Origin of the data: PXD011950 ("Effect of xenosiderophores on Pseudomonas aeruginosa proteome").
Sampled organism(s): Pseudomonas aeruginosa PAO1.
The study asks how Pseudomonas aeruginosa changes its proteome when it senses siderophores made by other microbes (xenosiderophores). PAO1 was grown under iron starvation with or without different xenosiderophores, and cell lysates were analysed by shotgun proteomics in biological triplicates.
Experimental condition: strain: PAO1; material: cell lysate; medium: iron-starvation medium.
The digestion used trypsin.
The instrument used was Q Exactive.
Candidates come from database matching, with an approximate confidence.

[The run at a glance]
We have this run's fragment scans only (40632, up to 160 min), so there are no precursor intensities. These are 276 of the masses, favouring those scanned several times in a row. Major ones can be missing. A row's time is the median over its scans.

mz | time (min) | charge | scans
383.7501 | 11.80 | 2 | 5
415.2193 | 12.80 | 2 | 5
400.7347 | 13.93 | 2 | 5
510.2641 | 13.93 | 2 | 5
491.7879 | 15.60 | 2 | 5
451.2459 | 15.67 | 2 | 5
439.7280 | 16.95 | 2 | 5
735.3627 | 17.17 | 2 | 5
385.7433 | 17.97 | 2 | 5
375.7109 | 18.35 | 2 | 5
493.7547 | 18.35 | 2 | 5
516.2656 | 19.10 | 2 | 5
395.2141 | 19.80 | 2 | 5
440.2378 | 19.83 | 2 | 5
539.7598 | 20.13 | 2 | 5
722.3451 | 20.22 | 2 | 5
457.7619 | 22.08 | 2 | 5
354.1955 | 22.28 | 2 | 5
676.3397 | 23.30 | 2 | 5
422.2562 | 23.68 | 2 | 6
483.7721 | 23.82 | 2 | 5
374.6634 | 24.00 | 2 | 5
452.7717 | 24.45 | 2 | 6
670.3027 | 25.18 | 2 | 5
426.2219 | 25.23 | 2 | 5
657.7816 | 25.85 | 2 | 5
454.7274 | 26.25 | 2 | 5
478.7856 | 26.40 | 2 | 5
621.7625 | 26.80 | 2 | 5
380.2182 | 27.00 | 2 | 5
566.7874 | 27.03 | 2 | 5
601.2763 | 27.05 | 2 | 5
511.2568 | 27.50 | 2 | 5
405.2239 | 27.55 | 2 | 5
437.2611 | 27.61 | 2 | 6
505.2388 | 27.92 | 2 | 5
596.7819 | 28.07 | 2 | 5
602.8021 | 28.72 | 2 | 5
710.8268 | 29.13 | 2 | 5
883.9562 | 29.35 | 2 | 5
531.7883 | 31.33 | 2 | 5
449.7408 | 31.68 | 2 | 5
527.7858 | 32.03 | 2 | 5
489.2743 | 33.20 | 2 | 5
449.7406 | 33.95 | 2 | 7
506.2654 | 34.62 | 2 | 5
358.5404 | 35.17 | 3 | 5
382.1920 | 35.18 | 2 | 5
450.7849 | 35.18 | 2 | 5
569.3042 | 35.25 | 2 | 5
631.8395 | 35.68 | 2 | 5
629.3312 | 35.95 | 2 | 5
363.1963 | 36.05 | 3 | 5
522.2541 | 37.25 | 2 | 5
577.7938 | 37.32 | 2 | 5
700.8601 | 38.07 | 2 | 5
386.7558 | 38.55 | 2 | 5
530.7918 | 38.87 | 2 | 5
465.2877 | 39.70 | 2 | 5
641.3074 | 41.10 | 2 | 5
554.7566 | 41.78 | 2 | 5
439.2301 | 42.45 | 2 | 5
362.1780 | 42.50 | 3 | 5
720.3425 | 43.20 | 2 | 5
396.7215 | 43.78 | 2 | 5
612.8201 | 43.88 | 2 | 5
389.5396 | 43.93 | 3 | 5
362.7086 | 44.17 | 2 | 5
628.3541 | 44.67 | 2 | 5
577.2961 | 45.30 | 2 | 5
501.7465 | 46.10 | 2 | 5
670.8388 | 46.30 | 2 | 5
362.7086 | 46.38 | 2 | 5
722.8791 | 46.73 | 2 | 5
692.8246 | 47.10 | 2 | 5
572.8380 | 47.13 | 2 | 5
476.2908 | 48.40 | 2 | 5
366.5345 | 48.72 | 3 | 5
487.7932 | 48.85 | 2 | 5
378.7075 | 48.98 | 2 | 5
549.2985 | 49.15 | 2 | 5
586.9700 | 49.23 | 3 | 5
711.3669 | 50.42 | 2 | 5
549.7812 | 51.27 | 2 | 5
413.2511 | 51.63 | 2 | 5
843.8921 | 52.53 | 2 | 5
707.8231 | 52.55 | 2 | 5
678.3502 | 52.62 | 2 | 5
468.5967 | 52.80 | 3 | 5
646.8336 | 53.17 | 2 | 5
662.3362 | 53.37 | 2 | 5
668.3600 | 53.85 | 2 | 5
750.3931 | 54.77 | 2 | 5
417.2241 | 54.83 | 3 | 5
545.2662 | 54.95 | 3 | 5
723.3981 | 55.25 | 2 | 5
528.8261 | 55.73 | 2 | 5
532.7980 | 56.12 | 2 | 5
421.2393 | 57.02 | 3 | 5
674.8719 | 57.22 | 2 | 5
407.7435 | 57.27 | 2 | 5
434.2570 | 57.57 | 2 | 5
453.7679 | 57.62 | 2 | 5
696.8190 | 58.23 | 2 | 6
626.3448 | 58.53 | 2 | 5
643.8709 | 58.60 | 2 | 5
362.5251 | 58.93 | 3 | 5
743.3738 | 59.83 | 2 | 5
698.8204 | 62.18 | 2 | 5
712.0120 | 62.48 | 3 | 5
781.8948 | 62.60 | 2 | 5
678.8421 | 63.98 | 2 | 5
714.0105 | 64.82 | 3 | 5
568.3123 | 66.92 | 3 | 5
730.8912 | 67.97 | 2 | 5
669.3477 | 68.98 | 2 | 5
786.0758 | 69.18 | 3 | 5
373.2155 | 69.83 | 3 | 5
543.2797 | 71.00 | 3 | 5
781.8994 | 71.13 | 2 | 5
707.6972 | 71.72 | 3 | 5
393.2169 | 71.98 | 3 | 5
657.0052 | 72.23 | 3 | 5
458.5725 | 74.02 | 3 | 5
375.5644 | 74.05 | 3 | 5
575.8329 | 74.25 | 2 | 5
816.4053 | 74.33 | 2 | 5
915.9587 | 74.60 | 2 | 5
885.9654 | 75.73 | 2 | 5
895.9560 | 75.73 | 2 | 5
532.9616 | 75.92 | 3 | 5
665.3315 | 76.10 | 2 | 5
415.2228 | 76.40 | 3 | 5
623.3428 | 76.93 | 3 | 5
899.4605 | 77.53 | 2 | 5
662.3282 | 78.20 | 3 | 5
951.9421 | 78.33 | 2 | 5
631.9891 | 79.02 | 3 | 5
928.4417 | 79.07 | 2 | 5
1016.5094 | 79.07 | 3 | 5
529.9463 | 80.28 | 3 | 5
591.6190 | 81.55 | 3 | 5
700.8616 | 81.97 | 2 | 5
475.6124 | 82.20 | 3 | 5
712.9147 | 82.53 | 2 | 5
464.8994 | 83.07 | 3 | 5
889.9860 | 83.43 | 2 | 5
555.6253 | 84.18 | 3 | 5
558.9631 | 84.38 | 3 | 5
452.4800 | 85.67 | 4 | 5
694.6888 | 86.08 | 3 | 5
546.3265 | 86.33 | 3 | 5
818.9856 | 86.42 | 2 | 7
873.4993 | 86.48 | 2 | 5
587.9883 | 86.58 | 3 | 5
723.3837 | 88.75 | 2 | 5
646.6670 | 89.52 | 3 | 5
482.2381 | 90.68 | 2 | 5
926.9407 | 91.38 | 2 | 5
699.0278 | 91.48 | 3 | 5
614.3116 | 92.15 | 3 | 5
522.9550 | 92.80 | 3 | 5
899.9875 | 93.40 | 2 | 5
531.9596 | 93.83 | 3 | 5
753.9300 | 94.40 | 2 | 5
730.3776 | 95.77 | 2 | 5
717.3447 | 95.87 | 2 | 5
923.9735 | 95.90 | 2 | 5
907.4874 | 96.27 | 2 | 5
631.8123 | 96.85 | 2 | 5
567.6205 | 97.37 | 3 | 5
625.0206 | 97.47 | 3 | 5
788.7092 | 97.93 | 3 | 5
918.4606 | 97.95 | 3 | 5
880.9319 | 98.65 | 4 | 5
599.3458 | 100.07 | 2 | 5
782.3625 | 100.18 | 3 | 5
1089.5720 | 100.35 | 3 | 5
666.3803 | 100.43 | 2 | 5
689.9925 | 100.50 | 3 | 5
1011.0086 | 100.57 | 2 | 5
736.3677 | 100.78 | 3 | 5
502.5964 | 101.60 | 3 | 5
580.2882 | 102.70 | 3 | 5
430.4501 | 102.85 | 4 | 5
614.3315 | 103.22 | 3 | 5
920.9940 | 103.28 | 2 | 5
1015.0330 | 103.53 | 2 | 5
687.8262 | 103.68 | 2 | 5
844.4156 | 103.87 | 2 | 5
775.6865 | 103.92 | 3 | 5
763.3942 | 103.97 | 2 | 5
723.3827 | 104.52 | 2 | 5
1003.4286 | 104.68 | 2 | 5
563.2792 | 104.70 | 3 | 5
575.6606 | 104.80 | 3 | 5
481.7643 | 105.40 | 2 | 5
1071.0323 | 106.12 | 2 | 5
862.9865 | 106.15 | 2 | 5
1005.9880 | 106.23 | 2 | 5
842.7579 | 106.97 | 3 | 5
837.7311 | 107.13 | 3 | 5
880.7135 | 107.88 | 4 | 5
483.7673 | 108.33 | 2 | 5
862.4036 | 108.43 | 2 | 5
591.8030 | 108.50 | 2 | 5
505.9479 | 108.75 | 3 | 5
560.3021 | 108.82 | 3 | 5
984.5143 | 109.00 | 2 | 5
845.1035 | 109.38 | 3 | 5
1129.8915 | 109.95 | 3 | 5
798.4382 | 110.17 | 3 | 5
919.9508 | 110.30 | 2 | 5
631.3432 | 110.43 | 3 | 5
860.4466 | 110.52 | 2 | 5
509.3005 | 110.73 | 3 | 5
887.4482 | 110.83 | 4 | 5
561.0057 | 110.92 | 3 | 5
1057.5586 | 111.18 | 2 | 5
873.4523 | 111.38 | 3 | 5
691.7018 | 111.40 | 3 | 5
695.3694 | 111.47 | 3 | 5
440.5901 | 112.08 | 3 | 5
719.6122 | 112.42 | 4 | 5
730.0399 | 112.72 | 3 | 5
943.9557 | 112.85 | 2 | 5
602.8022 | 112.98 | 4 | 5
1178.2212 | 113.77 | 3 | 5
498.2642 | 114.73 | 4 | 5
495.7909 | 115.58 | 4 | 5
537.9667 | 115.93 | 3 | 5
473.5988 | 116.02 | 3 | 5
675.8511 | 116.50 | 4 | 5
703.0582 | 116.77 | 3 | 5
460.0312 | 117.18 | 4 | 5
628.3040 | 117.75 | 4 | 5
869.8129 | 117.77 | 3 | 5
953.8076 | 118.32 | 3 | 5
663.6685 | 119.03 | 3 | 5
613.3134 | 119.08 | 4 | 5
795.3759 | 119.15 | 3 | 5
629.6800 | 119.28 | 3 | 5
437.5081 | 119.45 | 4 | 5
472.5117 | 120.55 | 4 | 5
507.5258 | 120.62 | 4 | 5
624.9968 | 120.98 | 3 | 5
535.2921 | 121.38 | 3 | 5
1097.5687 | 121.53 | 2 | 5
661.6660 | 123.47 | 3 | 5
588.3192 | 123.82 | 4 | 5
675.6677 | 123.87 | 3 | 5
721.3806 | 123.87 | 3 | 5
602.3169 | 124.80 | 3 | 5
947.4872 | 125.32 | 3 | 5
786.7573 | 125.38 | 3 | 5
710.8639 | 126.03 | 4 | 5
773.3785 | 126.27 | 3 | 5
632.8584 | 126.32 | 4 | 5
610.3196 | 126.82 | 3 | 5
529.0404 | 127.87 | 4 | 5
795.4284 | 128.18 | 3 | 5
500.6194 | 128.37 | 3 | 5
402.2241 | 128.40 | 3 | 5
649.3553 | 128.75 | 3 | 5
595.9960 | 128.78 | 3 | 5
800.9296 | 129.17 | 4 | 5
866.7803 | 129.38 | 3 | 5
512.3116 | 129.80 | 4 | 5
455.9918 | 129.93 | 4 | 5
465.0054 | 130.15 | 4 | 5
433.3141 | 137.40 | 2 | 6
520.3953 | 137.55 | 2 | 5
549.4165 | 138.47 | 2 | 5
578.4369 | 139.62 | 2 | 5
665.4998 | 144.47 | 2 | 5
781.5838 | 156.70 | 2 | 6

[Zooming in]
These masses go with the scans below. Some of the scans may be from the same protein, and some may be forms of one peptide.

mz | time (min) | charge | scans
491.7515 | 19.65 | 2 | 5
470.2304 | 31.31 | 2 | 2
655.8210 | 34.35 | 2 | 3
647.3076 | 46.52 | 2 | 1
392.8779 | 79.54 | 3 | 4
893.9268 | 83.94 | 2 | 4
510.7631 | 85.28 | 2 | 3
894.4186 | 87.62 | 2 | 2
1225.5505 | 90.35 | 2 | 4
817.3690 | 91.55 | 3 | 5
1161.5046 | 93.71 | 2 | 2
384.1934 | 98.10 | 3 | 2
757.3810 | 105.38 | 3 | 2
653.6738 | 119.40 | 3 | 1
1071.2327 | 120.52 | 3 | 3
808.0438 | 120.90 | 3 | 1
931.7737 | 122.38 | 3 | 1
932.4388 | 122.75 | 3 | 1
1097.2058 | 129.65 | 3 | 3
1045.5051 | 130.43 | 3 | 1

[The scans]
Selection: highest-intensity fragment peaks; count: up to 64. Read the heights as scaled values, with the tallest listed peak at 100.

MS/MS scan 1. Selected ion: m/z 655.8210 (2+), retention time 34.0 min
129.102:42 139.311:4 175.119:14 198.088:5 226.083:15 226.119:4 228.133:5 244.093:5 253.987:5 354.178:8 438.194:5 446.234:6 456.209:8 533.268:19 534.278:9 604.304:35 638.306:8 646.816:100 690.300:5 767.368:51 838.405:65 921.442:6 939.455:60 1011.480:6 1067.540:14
Assignment: QDKTAYASAAER
Conf.: secure
Other possibilities: n/a
Fragment ions:
- precursor-H2O 2+, 646.816
- y8, 838.405
- y9, 939.455
- y7, 767.368
- y6, 604.304
- y5, 533.268
- b2-H2O, 226.083
- y1, 175.119
- y10, 1067.540
- y10 2+, 534.278
- b4-NH3, 456.209
- y9-H2O, 921.442
- y4, 446.234
- b2, 244.093

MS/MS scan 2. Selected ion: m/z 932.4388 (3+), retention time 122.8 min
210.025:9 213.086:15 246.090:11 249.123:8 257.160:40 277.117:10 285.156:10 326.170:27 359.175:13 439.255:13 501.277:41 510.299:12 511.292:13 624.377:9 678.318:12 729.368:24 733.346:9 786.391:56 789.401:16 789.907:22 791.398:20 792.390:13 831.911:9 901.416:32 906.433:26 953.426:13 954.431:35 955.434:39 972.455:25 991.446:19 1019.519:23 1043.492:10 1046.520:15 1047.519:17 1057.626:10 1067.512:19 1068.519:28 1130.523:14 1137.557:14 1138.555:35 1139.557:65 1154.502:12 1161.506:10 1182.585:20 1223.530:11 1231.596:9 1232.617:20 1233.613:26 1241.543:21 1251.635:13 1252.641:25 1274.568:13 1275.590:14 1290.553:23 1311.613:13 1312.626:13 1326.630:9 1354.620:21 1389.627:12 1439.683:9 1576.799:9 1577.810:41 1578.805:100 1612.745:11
Assignment: FEATRQEEYSLQEYLDLC(+57.02)KQDK picked at isotope +2
Conf.: secure
Other possibilities: n/a
Fragment ions:
- y7, 906.433
- y8, 1019.519
- b10, 1241.543
- b11, 1354.620
- y9, 1182.585
- y6, 791.398
- b8, 991.446
- y10 iso1, 1312.626
- y10, 1311.613
- y5, 678.318
- b9, 1154.502
- b10-H2O, 1223.530
- b2, 277.117
- y11, 1439.683
- a11, 1326.630
- a2, 249.123

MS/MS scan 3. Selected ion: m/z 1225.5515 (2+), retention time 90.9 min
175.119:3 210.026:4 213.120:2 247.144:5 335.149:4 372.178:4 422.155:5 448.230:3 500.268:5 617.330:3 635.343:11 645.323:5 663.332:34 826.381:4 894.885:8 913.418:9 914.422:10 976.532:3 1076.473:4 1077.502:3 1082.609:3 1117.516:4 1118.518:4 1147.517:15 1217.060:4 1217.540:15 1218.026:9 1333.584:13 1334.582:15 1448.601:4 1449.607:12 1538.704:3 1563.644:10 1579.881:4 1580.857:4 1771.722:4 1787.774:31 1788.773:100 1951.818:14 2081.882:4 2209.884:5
Assignment: KLEEYPQNDADAYSYSGALC(+57.02)R
Conf.: secure
Other possibilities: n/a
Fragment ions:
- b5, 663.332
- b15, 1787.774
- y12 iso1, 1334.582
- y10, 1147.517
- y12, 1333.584
- y8 iso1, 914.422
- y8, 913.418
- internal EEY, 422.155
- b5-H2O, 645.323
- b4, 500.268
- b9 iso1, 1118.518
- y7, 826.381
- y9, 1076.473
- y13, 1448.601
- y2, 335.149
- internal LEE, 372.178
- b9, 1117.516
- y3, 448.230
- y1, 175.119

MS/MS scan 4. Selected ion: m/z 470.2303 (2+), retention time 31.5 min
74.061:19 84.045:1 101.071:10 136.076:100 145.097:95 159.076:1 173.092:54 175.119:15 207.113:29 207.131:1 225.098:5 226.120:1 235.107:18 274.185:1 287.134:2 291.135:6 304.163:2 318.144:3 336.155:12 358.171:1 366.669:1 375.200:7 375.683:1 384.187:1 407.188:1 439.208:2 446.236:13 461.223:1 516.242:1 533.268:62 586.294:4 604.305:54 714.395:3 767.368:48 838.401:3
Against scan 1, this peptide measures about 371.18 Da lighter. Recurring here: scan 1's y1, y4, y5, y6, y7 and y8.
Assignment: TAYASAAER
Conf.: secure
Other possibilities: n/a
Fragment ions:
- imm(Y), 136.076
- a2, 145.097
- y5, 533.268
- y6, 604.305
- b2, 173.092
- y7, 767.368
- internal AY-CO, 207.113
- a1, 74.061
- internal AY, 235.107
- y1, 175.119
- y4, 446.236
- b3, 336.155
- y3, 375.200
- y6-H2O, 586.294
- y8, 838.401
- b3-H2O, 318.144
- y2, 304.163
- y2-NH3, 287.134
- y5-NH3, 516.242
- internal AS, 159.076
- b4, 407.188
- precursor-H2O 2+, 461.223
- y3-NH3, 358.171
- y7 2+, 384.187
- imm(E-H2O), 84.045

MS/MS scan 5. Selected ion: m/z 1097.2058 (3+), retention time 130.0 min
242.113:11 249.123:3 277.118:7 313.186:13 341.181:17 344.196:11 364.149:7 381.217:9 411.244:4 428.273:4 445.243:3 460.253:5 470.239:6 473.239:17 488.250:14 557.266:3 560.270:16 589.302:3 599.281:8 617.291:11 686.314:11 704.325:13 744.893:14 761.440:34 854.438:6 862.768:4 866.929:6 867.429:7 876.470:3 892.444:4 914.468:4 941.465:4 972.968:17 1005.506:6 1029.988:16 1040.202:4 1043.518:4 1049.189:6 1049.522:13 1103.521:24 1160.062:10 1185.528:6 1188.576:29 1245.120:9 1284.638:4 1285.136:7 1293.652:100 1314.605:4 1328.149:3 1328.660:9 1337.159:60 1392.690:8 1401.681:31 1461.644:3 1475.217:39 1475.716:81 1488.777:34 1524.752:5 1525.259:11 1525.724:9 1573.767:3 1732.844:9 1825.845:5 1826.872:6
Assignment: GSPVFESPLGLFNPDEDGAILEEDYGIPRR
Conf.: secure
Other possibilities: n/a
Fragment ions:
- y23 2+, 1293.652
- y26 2+ iso1, 1475.716
- y24 2+, 1337.159
- y26 2+, 1475.217
- y6, 761.440
- y13, 1488.777
- y25 2+, 1401.681
- y21 2+, 1188.576
- y19 2+, 1103.521
- b4, 341.181
- y17 2+, 972.968
- internal PVFE, 473.239
- y18 2+, 1029.988
- internal PVFES, 560.270
- b5, 488.250
- y13 2+, 744.893
- y28 3+ iso1, 1049.522
- a4, 313.186
- b7, 704.325
- b3, 242.113
- b6, 617.291
- internal PVF, 344.196
- b7-H2O, 686.314
- y27 2+ iso1, 1525.259
- y20 2+, 1160.062
- y15, 1732.844
- b13-NH3, 1328.660
- y22 2+, 1245.120
- b6-H2O, 599.281
- y23-NH3 2+, 1285.136
- internal FES, 364.149
- internal FE, 277.118
- y15 2+ iso1, 867.429
- y15 2+, 866.929
- y8, 1005.506
- b5-H2O, 470.239
- y28 3+, 1049.189
- y27 2+, 1524.752
- a5, 460.253
- y3, 428.273
- y23-H2O 2+, 1284.638
- y3-NH3, 411.244
- b9, 914.468
- y24-H2O 2+, 1328.149
- y7, 876.470
- internal FE-CO, 249.123

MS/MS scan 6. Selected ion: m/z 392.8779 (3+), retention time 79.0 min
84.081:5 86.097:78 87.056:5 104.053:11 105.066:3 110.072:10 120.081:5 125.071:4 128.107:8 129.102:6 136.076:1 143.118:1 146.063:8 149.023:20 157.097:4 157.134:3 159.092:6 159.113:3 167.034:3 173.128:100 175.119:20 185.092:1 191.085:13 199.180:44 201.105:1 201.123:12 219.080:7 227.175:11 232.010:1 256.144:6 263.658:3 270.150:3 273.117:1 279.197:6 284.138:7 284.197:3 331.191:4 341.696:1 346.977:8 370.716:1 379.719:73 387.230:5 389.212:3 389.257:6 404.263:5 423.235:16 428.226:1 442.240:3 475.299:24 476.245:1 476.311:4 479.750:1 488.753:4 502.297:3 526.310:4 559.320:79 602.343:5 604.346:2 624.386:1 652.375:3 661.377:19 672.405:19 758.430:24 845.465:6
Assignment: SIMSPWATKR
Conf.: secure
Other possibilities: n/a
Fragment ions:
- a2, 173.128
- imm(L/I), 86.097
- y6 2+, 379.719
- y4, 475.299
- y6, 758.430
- y1, 175.119
- y5, 661.377
- y7 2+, 423.235
- internal MS-CO, 191.085
- b2, 201.123
- imm(M), 104.053
- internal MS, 219.080
- internal PW, 284.138
- y7, 845.465
- internal PW-CO, 256.144
- imm(W), 159.092
- y3, 404.263
- imm(K-NH3), 84.081
- y3-NH3, 387.230
- y8 2+, 488.753
- y5 2+, 331.191
- internal SP-CO, 157.097
- internal SP, 185.092
- y8-H2O 2+, 479.750
- y6-H2O 2+, 370.716

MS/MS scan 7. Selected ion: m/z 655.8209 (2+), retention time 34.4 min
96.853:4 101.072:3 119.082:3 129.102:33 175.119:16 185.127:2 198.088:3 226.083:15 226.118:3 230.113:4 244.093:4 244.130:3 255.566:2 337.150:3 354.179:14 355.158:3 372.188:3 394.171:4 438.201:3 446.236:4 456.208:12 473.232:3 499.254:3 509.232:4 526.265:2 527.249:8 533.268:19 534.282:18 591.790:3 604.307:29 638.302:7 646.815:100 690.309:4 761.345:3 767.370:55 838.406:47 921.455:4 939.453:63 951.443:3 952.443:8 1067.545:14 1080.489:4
The same precursor as scan 1 and at about the same time. Shared peaks include that scan's y4, y5, y6, y7, y8, y9, y10 and y10 2+.
Assignment: QDKTAYASAAER
Conf.: secure
Other possibilities: n/a
Fragment ions:
- precursor-H2O 2+, 646.815
- y9, 939.453
- y7, 767.370
- y8, 838.406
- y6, 604.307
- y5, 533.268
- y10 2+, 534.282
- y1, 175.119
- b2-H2O, 226.083
- y10, 1067.545
- b4-NH3, 456.208
- b5-NH3, 527.249
- b6-NH3, 690.309
- b2, 244.093
- internal ASA, 230.113
- y4, 446.236
- internal DK, 244.130
- b4, 473.232
- a1, 101.072
- y11 2+, 591.790
- b3-NH3, 355.158
- b3, 372.188
- b7-NH3, 761.345
- b5-H2O, 526.265

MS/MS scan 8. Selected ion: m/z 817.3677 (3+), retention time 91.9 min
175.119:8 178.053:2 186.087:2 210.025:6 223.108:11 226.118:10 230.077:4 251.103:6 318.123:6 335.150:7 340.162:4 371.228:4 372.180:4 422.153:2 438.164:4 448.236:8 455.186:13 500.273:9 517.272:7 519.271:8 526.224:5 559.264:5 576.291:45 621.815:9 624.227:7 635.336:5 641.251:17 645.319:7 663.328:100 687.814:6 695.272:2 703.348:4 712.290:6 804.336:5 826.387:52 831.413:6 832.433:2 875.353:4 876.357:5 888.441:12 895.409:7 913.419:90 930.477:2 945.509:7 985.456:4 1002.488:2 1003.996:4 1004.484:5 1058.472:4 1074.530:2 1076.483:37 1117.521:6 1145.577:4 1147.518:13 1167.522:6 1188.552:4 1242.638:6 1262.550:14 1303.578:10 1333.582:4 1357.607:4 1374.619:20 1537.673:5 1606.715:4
The same neutral mass as scan 3, at another charge. Recurring here: scan 3's y1, y2, y3, y7, y8, y9, y10 and y12.
Assignment: KLEEYPQNDADAYSYSGALC(+57.02)R
Conf.: secure
Other possibilities: n/a
Fragment ions:
- b5, 663.328
- y8, 913.419
- y7, 826.387
- y5, 576.291
- y9, 1076.483
- b12, 1374.619
- internal PQNDAD, 641.251
- y11, 1262.550
- y10, 1147.518
- internal PQND, 455.186
- b7, 888.441
- internal YS-CO, 223.108
- internal PQ, 226.118
- b11, 1303.578
- b4, 500.273
- y1, 175.119
- y4, 519.271
- y3, 448.236
- b5-H2O, 645.319
- y8-H2O, 895.409
- y2, 335.150
- b9, 1117.521
- b12 2+, 687.814
- internal YS, 251.103
- y2-NH3, 318.123
- a5, 635.336
- internal PQNDA, 526.224
- b9 2+, 559.264
- b14-NH3 2+, 804.336
- b13, 1537.673
- y12, 1333.582
- b3, 371.228
- b14-H2O, 1606.715
- b10, 1188.552
- b12-NH3, 1357.607
- internal ND, 230.077
- b19 2+, 1058.472
- b8-NH3, 985.456
- b6-NH3 2+, 372.180
- internal PQN, 340.162
- b8, 1002.488
- internal EEY, 422.153

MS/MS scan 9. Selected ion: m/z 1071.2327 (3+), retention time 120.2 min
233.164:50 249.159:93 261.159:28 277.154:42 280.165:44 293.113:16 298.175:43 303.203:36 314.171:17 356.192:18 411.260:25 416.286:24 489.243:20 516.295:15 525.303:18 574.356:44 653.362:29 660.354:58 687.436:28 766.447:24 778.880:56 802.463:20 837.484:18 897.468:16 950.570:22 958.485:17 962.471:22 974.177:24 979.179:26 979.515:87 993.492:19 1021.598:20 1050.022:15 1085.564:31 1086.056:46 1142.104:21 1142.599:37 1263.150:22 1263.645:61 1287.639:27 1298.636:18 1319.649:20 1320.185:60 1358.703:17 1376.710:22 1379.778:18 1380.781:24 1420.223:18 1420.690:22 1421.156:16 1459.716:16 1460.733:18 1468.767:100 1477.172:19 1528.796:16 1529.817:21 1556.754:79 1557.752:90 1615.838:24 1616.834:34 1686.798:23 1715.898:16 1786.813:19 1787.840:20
Assignment: LYPSILNQIAIAKTEPGDENNQDISALVGK
Conf.: probable
Other possibilities: n/a
Fragment ions:
- a2, 249.159
- y15 iso1, 1557.752
- y28 3+ iso1, 979.515
- y15, 1556.754
- b23 2+ iso1, 1263.645
- y15 2+, 778.880
- y21 2+ iso1, 1086.056
- internal PSI-H2O, 280.165
- y6, 574.356
- internal PSI, 298.175
- b2, 277.154
- y22 2+ iso1, 1142.599
- y3, 303.203
- y21 2+, 1085.564
- internal PSILNQ, 653.362
- y7, 687.436
- y12, 1287.639
- y28 3+, 979.179
- internal PSIL, 411.260
- y4, 416.286
- b23 2+, 1263.150
- y22 2+, 1142.104
- y8, 802.463
- b24 2+, 1319.649
- y17, 1786.813
- y19 2+, 993.492
- b3-H2O, 356.192
- internal PSILN, 525.303
- y14, 1459.716
- y20 2+, 1050.022

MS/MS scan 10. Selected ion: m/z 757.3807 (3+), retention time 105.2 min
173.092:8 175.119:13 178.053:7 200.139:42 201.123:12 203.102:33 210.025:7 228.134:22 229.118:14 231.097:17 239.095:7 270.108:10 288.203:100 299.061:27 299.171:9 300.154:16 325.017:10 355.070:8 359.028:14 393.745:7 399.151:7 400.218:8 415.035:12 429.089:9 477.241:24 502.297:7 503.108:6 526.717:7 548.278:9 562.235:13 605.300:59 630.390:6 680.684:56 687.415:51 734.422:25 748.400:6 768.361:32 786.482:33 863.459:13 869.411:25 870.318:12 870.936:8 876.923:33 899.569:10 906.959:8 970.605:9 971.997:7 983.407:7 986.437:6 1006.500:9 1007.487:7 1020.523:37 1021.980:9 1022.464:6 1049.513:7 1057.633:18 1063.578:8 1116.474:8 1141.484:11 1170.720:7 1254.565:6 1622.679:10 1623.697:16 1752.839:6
Assignment: TEPGDENNQDISALVGKVDIR
Conf.: secure
Other possibilities: n/a
Fragment ions:
- y2, 288.203
- y19 3+, 680.684
- y6, 687.415
- y19 2+, 1020.523
- a2, 203.102
- y7, 786.482
- y10, 1057.633
- b2, 231.097
- a3, 300.154
- b16-NH3, 1623.697
- y1, 175.119
- internal PGD, 270.108
- y8, 899.569
- y9, 970.605
- internal GKVD, 400.218
- y4, 502.297
- y18 2+, 971.997
- internal EPGD, 399.151
- y11, 1170.720
- y7 2+, 393.745
- y5, 630.390

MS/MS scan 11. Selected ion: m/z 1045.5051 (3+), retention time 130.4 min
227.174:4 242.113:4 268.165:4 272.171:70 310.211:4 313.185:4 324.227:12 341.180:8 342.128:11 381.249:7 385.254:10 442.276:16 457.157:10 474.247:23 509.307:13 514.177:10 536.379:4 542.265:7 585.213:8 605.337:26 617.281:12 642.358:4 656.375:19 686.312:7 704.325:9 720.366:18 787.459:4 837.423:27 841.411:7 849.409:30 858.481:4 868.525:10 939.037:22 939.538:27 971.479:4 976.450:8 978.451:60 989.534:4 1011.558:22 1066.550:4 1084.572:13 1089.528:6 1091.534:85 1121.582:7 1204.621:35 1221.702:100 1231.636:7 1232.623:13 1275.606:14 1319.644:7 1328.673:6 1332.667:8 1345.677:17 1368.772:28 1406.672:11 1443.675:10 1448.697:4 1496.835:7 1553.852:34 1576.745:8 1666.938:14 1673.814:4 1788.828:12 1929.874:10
Assignment: GSPVFESPLGLFNPDEDGAILEEDYGIPR picked at isotope +1
Conf.: secure
Other possibilities: n/a
Fragment ions:
- y9, 1091.534
- y2, 272.171
- y8, 978.451
- y10, 1204.621
- y7, 849.409
- y5, 605.337
- y6, 720.366
- b13, 1345.677
- y4, 442.276
- b11, 1084.572
- y16, 1788.828
- internal PDE, 342.128
- internal PDED, 457.157
- internal PDEDG, 514.177
- y3, 385.254
- b19, 1929.874
- b7, 704.325
- y14, 1576.745
- b4, 341.180
- internal PDEDGA, 585.213
- y12, 1332.667
- b12, 1231.636
- b7-H2O, 686.312
- internal PLGL, 381.249
- internal PLG, 268.165
- b10, 971.479
- internal PLGLFN, 642.358
- a4, 313.185
- b3, 242.113
- b11-H2O, 1066.550
- internal IL, 227.174

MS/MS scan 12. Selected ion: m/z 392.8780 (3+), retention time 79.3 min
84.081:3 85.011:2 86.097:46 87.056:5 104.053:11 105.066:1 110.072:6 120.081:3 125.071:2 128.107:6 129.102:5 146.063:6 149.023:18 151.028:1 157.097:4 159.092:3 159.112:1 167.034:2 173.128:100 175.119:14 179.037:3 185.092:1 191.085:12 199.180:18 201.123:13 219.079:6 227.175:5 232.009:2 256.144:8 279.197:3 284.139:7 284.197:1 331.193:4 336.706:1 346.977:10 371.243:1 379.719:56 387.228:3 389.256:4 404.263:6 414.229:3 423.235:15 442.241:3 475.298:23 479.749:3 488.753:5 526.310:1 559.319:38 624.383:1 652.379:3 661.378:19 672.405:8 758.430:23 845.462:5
Same precursor as scan 6 and at about the same time. Shared peaks include scan 6's y4, y5, y5 2+, y6, y6 2+, y7, y7 2+ and y8 2+.
Assignment: SIMSPWATKR
Conf.: secure
Other possibilities: n/a
Fragment ions:
- a2, 173.128
- y6 2+, 379.719
- imm(L/I), 86.097
- y4, 475.298
- y6, 758.430
- y5, 661.378
- y7 2+, 423.235
- y1, 175.119
- b2, 201.123
- internal MS-CO, 191.085
- imm(M), 104.053
- internal PW-CO, 256.144
- internal PW, 284.139
- internal MS, 219.079
- y3, 404.263
- y7, 845.462
- y8 2+, 488.753
- y5 2+, 331.193
- internal SP-CO, 157.097
- imm(W), 159.092
- imm(K-NH3), 84.081
- y8-H2O 2+, 479.749
- y7-H2O 2+, 414.229
- internal SP, 185.092

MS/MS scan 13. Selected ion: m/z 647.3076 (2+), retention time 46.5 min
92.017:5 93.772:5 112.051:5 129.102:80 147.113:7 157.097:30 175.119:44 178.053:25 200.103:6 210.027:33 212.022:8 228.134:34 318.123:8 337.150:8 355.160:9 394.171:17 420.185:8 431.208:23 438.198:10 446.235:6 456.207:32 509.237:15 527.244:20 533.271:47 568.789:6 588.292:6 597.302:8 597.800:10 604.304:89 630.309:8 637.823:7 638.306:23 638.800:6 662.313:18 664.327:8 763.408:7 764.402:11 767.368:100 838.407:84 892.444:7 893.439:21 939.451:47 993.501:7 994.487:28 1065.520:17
Relative to scan 7, this peptide measures about 17.03 Da lighter. The peaks in common include that scan's y1, y4, y5, y6, y7, y8 and y9. Shifted by that mass: scan 7's b3 to 355.160, b4 to 456.207.
Assignment: (-17.03)-QDKTAYASAAER
Conf.: secure
Other possibilities: n/a
Fragment ions:
- y7, 767.368
- y6, 604.304
- y8, 838.407
- y9, 939.451
- y5, 533.271
- y1, 175.119
- b4, 456.207
- precursor-H2O 2+, 638.306
- b5, 527.244
- b5-H2O, 509.237
- b4-H2O, 438.198
- b3, 355.160
- b3-H2O, 337.150
- y4, 446.235

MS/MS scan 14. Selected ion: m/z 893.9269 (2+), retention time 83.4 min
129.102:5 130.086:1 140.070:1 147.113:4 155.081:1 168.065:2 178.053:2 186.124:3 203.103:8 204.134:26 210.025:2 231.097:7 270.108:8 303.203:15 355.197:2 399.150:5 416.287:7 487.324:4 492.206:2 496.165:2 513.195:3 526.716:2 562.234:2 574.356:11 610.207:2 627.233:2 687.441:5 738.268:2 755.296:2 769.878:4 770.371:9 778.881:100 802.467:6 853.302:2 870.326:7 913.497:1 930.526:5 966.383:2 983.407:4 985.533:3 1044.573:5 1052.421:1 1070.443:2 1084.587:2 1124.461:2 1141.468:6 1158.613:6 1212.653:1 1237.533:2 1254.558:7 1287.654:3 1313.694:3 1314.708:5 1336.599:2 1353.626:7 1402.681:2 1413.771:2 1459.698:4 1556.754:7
Against scan 10, the neutral mass is about 483.28 Da lighter. Recurring here: that scan's b2. Shifted by that mass: that scan's y5 to 147.113 (y1 here), y6 to 204.134 (y2 here), y7 to 303.203 (y3 here), y8 to 416.287 (y4 here), y9 to 487.324 (y5 here).
Assignment: TEPGDENNQDISALVGK
Conf.: secure
Other possibilities: n/a
Fragment ions:
- y15 2+, 778.881
- y2, 204.134
- y3, 303.203
- y6, 574.356
- y15-NH3 2+, 770.371
- a2, 203.103
- internal PGD, 270.108
- y15, 1556.754
- y4, 416.287
- b2, 231.097
- y8, 802.467
- y11, 1158.613
- internal EPGD, 399.150
- y1-H2O, 129.102
- y7, 687.441
- y10, 1044.573
- y9, 930.526
- y5, 487.324
- y15-H2O 2+, 769.878
- y14, 1459.698
- y1, 147.113
- y12, 1287.654
- internal PGDEN, 513.195
- y2-H2O, 186.124
- internal PGDENN, 627.233
- y13, 1402.681
- y1-NH3, 130.086
- y9-NH3, 913.497
- internal PG, 155.081

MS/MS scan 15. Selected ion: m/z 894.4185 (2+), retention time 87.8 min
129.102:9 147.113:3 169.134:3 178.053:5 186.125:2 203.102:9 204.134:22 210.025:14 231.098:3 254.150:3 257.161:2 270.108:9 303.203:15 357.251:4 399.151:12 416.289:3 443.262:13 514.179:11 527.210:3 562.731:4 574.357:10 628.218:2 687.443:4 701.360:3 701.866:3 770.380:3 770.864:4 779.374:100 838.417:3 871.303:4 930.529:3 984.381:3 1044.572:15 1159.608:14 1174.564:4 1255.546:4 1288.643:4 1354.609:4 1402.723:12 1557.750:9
Relative to scan 14, the neutral mass is about 0.98 Da heavier. Shared peaks include that scan's y1, y2, y3, y4, y6, y7, y9 and y10. Moved by the same mass, divided by the ion's charge: scan 14's y11 to 1159.608, y12 to 1288.643, y15 to 1557.750, y15 2+ to 779.374.
Assignment: TEPGDEN(+0.98)NQDISALVGK
Conf.: probable
Other possibilities: n/a
Fragment ions:
- y15 2+, 779.374
- y2, 204.134
- y10, 1044.572
- y3, 303.203
- y11, 1159.608
- internal EPGD, 399.151
- internal PGDEN(+0.98), 514.179
- y6, 574.357
- y1-H2O, 129.102
- y15, 1557.750
- internal PGD, 270.108
- a2, 203.102
- y15-NH3 2+, 770.864
- y7, 687.443
- y12, 1288.643
- y1, 147.113
- b2, 231.098
- y9, 930.529
- y4, 416.289
- y2-H2O, 186.125

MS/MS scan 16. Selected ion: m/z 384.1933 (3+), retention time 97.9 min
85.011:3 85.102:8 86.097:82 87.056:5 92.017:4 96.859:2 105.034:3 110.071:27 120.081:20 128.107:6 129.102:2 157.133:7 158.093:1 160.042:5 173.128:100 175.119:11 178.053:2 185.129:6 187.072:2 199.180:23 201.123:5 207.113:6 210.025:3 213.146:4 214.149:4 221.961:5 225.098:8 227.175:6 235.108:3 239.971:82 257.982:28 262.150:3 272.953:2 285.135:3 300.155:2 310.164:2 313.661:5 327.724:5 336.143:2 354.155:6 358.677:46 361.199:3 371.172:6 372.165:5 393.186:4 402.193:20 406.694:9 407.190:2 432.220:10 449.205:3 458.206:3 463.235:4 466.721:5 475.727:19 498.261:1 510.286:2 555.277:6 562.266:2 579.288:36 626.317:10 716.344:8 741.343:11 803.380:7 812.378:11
Assignment: SIFSHFQER
Conf.: secure
Other possibilities: n/a
Fragment ions:
- a2, 173.128
- imm(L/I), 86.097
- y5 2+, 358.677
- y4, 579.288
- imm(H), 110.071
- imm(F), 120.081
- y6 2+, 402.193
- y7 2+, 475.727
- y1, 175.119
- y3, 432.220
- y5, 716.344
- internal SH, 225.098
- y6, 803.380
- internal FS-CO, 207.113
- internal FSH-H2O, 354.155
- internal FSH, 372.165
- b2, 201.123
- y7-H2O 2+, 466.721
- y6-H2O 2+, 393.186
- internal FS, 235.108
- internal HF, 285.135
- y4-NH3, 562.266
- y1-NH3, 158.093
Likely also present: LLLADAGHWR (3+, m/z 384.55): b2 227.175, y2 361.199, y4 555.277, y5 626.317, y6 741.343, y7 812.378

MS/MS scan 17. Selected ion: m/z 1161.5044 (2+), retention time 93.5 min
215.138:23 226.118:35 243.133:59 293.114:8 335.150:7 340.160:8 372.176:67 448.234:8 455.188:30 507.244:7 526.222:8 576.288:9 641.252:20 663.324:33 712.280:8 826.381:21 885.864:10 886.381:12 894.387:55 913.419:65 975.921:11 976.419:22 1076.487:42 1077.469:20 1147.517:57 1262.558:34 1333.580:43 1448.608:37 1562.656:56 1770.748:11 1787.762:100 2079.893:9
Compared with scan 8, this peptide measures about 128.09 Da lighter. Recurring here: scan 8's y3, y5, y7, y8, y9, y10, y11 and y12.
Assignment: LEEYPQNDADAYSYSGALC(+57.02)R
Conf.: secure
Other possibilities: n/a
Fragment ions:
- y16, 1787.762
- b3, 372.176
- y8, 913.419
- b2, 243.133
- y10, 1147.517
- y14, 1562.656
- y16 2+, 894.387
- y12, 1333.580
- y9, 1076.487
- y13, 1448.608
- internal PQ, 226.118
- y11, 1262.558
- y6, 663.324
- internal PQND, 455.188
- a2, 215.138
- y17 2+ iso1, 976.419
- y7, 826.381
- internal PQNDAD, 641.252
- y16-NH3, 1770.748
- y17 2+, 975.921
- y16-NH3 2+, 885.864
- y5, 576.288
- y18, 2079.893
- y3, 448.234
- internal PQN, 340.160
- internal PQNDA, 526.222
- internal EY, 293.114
- y2, 335.150

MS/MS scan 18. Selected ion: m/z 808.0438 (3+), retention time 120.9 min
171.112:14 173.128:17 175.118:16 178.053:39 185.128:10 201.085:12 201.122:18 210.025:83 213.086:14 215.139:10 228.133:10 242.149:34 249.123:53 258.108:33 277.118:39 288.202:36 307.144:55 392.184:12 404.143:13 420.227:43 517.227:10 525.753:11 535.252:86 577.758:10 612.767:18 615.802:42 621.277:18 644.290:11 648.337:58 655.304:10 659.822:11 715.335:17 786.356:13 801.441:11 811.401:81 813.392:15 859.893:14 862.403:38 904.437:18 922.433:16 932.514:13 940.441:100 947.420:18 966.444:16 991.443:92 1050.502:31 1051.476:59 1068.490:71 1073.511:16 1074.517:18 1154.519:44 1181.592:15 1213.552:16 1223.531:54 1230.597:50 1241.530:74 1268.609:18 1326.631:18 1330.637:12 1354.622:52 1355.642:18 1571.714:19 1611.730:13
Assignment: FEATRQEEYSLQEYLDLC(+57.02)K
Conf.: secure
Other possibilities: n/a
Fragment ions:
- y7, 940.441
- b8, 991.443
- y4, 535.252
- y6, 811.401
- b10, 1241.530
- y8, 1068.490
- y8-NH3, 1051.476
- y5, 648.337
- y2, 307.144
- b10-H2O, 1223.531
- a2, 249.123
- b11, 1354.622
- b9, 1154.519
- y3, 420.227
- b2, 277.118
- b7, 862.403
- internal LQ, 242.149
- internal QE, 258.108
- y8-H2O, 1050.502
- b10-NH3 2+, 612.767
- internal SL, 201.122
- b10 2+, 621.277
- a11, 1326.631
- y10, 1268.609
- internal SL-CO, 173.128
- y17 2+, 1073.511
- y7-H2O, 922.433
- a10, 1213.552
- y9, 1181.592
- b13, 1611.730
- internal EA, 201.085
- y8-H2O 2+, 525.753
- b9 2+, 577.758

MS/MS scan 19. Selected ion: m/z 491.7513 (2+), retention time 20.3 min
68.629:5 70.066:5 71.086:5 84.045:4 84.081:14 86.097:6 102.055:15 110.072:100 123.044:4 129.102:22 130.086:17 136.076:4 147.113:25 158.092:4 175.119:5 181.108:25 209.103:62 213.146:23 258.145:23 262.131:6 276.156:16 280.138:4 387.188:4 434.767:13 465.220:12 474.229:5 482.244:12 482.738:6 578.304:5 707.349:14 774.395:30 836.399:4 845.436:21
Assignment: HAAQGLEEK
Conf.: secure
Other possibilities: n/a
Fragment ions:
- imm(H), 110.072
- b2, 209.103
- y7, 774.395
- y1, 147.113
- a2, 181.108
- y2-H2O, 258.145
- y1-H2O, 129.102
- y8, 845.436
- y1-NH3, 130.086
- y2, 276.156
- imm(E), 102.055
- b7, 707.349
- imm(K-NH3), 84.081
- b5, 465.220
- b3-H2O, 262.131
- imm(L/I), 86.097
- b6, 578.304
- b3, 280.138
- y3-H2O, 387.188
- imm(E-H2O), 84.045

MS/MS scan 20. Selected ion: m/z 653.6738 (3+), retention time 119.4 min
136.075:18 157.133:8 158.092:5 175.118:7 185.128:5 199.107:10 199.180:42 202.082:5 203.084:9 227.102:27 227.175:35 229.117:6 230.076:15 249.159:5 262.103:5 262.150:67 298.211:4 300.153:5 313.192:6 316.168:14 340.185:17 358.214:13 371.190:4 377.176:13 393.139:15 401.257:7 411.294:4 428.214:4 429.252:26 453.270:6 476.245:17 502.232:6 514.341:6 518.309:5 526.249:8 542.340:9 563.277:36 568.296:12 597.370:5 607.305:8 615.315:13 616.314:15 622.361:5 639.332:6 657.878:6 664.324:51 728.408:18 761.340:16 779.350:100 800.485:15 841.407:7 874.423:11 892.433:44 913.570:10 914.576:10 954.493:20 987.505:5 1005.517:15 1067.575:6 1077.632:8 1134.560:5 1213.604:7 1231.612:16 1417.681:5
Assignment: LLMAIGEPELLDTSVDSR
Conf.: secure
Other possibilities: n/a
Fragment ions:
- y7, 779.350
- y2, 262.150
- y6, 664.324
- y8, 892.433
- a2, 199.180
- y5, 563.277
- b2, 227.175
- internal EP, 227.102
- b4, 429.252
- b9, 954.493
- y4, 476.245
- internal PEL, 340.185
- y11, 1231.612
- y7-H2O, 761.340
- y9, 1005.517
- y11 2+, 616.314
- internal LMA, 316.168
- y3, 377.176
- b3, 358.214
- internal PELLD, 568.296
- y8-H2O, 874.423
- internal EP-CO, 199.107
- internal MA, 203.084
- b5, 542.340
- internal AI-CO, 157.133
- y11-H2O 2+, 607.305
- y1, 175.118
- y11-H2O, 1213.604
- a4, 401.257
- internal PELL, 453.270
- b10, 1067.575
- internal LD, 229.117
- a5, 514.341
- internal AI, 185.128
- y10, 1134.560
- y9-H2O, 987.505
- y13, 1417.681
- y1-NH3, 158.092
- internal IGE, 300.153
- internal AIGE, 371.190

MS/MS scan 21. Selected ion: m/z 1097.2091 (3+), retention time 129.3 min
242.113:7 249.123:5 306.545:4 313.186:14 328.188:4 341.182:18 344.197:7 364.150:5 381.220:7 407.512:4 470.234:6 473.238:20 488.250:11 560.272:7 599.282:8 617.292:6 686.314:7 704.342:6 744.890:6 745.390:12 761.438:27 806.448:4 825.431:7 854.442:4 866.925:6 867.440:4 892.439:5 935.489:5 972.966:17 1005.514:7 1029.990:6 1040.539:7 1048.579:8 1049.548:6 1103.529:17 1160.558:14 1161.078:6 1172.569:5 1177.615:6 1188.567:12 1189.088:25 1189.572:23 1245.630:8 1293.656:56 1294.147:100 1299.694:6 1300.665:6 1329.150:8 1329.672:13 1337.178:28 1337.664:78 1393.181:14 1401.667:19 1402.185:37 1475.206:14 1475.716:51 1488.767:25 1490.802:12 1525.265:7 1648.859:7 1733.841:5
The same precursor as scan 5. Recurring here: scan 5's y17 2+, y18 2+, y19 2+, y21 2+, y23 2+, y24 2+, y25 2+ and y26 2+.
Assignment: GSPVFESPLGLFNPDEDGAILEEDYGIPRR
Conf.: probable
Other possibilities: n/a
Fragment ions:
- y23 2+ iso1, 1294.147
- y23 2+, 1293.656
- y24 2+, 1337.178
- y6, 761.438
- y13, 1488.767
- internal PVFE, 473.238
- y25 2+, 1401.667
- b4, 341.182
- y17 2+, 972.966
- y19 2+, 1103.529
- y26 2+, 1475.206
- a4, 313.186
- y25-NH3 2+, 1393.181
- y21 2+, 1188.567
- b5, 488.250
- b6-H2O, 599.282
- b3, 242.113
- y6 2+, 381.220
- internal PVFES, 560.272
- y8, 1005.514
- internal PVF, 344.197
- b7-H2O, 686.314
- y13 2+, 744.890
- y15 2+, 866.925
- b6, 617.292
- b5-H2O, 470.234
- y18 2+, 1029.990
- internal FES, 364.150

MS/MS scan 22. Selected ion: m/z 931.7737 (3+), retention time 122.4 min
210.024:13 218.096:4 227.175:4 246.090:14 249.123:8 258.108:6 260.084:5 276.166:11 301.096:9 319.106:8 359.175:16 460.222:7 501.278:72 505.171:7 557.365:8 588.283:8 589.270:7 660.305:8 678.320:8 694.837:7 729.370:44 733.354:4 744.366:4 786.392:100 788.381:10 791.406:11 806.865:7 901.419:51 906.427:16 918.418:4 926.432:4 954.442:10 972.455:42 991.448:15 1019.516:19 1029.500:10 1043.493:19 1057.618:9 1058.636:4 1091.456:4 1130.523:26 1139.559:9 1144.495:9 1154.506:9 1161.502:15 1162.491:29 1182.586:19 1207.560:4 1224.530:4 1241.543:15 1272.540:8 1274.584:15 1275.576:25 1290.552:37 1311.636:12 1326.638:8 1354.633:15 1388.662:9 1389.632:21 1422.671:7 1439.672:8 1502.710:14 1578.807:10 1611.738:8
Relative to scan 18, this peptide measures about 371.19 Da heavier. The peaks in common include scan 18's b8, b9, b10, b11 and b13. Moved by the same mass: that scan's y2 to 678.320 (y5 here), y3 to 791.406 (y6 here), y4 to 906.427 (y7 here), y5 to 1019.516 (y8 here), y6 to 1182.586 (y9 here).
Assignment: FEATRQEEYSLQEYLDLC(+57.02)KQDK
Conf.: secure
Other possibilities: n/a
Fragment ions:
- y8, 1019.516
- y9, 1182.586
- y7, 906.427
- b8, 991.448
- b10, 1241.543
- b11, 1354.633
- y10, 1311.636
- y6, 791.406
- b9, 1154.506
- y5-H2O, 660.305
- b13, 1611.738
- a2, 249.123
- y5, 678.320
- b5-NH3, 588.283
- y11, 1439.672
- y11-NH3, 1422.671
- b10-NH3, 1224.530
- b6, 733.354
Likely also present: NMITGAAQM(+15.99)DGAILVC(+57.02)SAADGPMPQTR (3+, m/z 931.43): b2 246.090, y2 276.166, b3 359.175, b4 460.222, y4 501.278, y6 729.370, y7 786.392, y8 901.419, y9 972.455, y10 1043.493, y11 1130.523, y12 1290.552, y14 1502.710

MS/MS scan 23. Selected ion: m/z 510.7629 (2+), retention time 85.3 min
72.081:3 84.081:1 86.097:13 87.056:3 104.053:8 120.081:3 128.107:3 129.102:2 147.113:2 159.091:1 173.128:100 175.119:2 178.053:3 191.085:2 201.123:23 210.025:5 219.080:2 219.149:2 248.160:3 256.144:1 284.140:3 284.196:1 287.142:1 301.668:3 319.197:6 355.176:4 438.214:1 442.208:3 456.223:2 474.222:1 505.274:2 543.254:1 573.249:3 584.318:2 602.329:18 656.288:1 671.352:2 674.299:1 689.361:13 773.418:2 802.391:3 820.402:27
Against scan 6, the neutral mass is about 156.10 Da lighter. Recurring here: that scan's b2. Shifted by that mass, divided by the ion's charge: that scan's y3 to 248.160 (y2 here), y4 to 319.197 (y3 here), y5 to 505.274 (y4 here), y6 to 602.329 (y5 here), y6 2+ to 301.668 (y5 2+ here).
Assignment: SIMSPWATK
Conf.: secure
Other possibilities: n/a
Fragment ions:
- a2, 173.128
- y7, 820.402
- b2, 201.123
- y5, 602.329
- y6, 689.361
- imm(L/I), 86.097
- imm(M), 104.053
- y3, 319.197
- internal PWA, 355.176
- internal PW, 284.140
- y7-H2O, 802.391
- internal SPWA, 442.208
- y2, 248.160
- y5 2+, 301.668
- internal MS, 219.080
- internal MS-CO, 191.085
- y1, 147.113
- internal PWAT, 456.223
- y1-H2O, 129.102
- y5-H2O, 584.318
- y4, 505.274
- y6-H2O, 671.352
- internal PW-CO, 256.144
- imm(K-NH3), 84.081
- imm(W), 159.091

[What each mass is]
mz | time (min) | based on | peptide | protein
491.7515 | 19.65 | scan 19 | HAAQGLEEK | PrkA AAA domain-containing protein (Q9I5U9)
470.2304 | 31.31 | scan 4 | TAYASAAER | PrkA AAA domain-containing protein (Q9I5U9)
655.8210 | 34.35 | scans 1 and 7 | QDKTAYASAAER | PrkA AAA domain-containing protein (Q9I5U9)
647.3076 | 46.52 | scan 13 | (-17.03)-QDKTAYASAAER | PrkA AAA domain-containing protein (Q9I5U9)
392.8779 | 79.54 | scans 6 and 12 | SIMSPWATKR | PrkA AAA domain-containing protein (Q9I5U9)
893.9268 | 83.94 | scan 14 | TEPGDENNQDISALVGK | PrkA AAA domain-containing protein (Q9I5U9)
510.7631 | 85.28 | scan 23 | SIMSPWATK | PrkA AAA domain-containing protein (Q9I5U9)
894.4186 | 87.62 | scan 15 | TEPGDEN(+0.98)NQDISALVGK | PrkA AAA domain-containing protein (Q9I5U9)
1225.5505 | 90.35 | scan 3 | KLEEYPQNDADAYSYSGALC(+57.02)R | PrkA AAA domain-containing protein (Q9I5U9)
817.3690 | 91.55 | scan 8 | KLEEYPQNDADAYSYSGALC(+57.02)R | PrkA AAA domain-containing protein (Q9I5U9)
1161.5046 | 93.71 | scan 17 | LEEYPQNDADAYSYSGALC(+57.02)R | PrkA AAA domain-containing protein (Q9I5U9)
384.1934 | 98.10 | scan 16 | SIFSHFQER | PrkA AAA domain-containing protein (Q9I5U9)
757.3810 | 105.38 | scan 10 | TEPGDENNQDISALVGKVDIR | PrkA AAA domain-containing protein (Q9I5U9)
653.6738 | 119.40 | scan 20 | LLMAIGEPELLDTSVDSR | PrkA AAA domain-containing protein (Q9I5U9)
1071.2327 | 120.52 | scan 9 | LYPSILNQIAIAKTEPGDENNQDISALVGK | PrkA AAA domain-containing protein (Q9I5U9)
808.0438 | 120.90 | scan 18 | FEATRQEEYSLQEYLDLC(+57.02)K | PrkA AAA domain-containing protein (Q9I5U9)
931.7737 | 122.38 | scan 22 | FEATRQEEYSLQEYLDLC(+57.02)KQDK | PrkA AAA domain-containing protein (Q9I5U9)
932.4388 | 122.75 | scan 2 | FEATRQEEYSLQEYLDLC(+57.02)KQDK picked at isotope +2 | PrkA AAA domain-containing protein (Q9I5U9)
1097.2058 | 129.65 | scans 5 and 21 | GSPVFESPLGLFNPDEDGAILEEDYGIPRR | PrkA AAA domain-containing protein (Q9I5U9)
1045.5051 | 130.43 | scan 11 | GSPVFESPLGLFNPDEDGAILEEDYGIPR picked at isotope +1 | PrkA AAA domain-containing protein (Q9I5U9)

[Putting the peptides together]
- Scans 1, 2, 3, 4, 5, 6, 7, 8, 9, 10, 11, 12, 13, 14, 15, 16, 17, 18, 19, 20, 21, 22 and 23: 16 peptides of PrkA AAA domain-containing protein (PA0588, Q9I5U9). These scans cover residues 2-59, 94-102, 137-166, 170-179 and 195-249 of its 640 residues.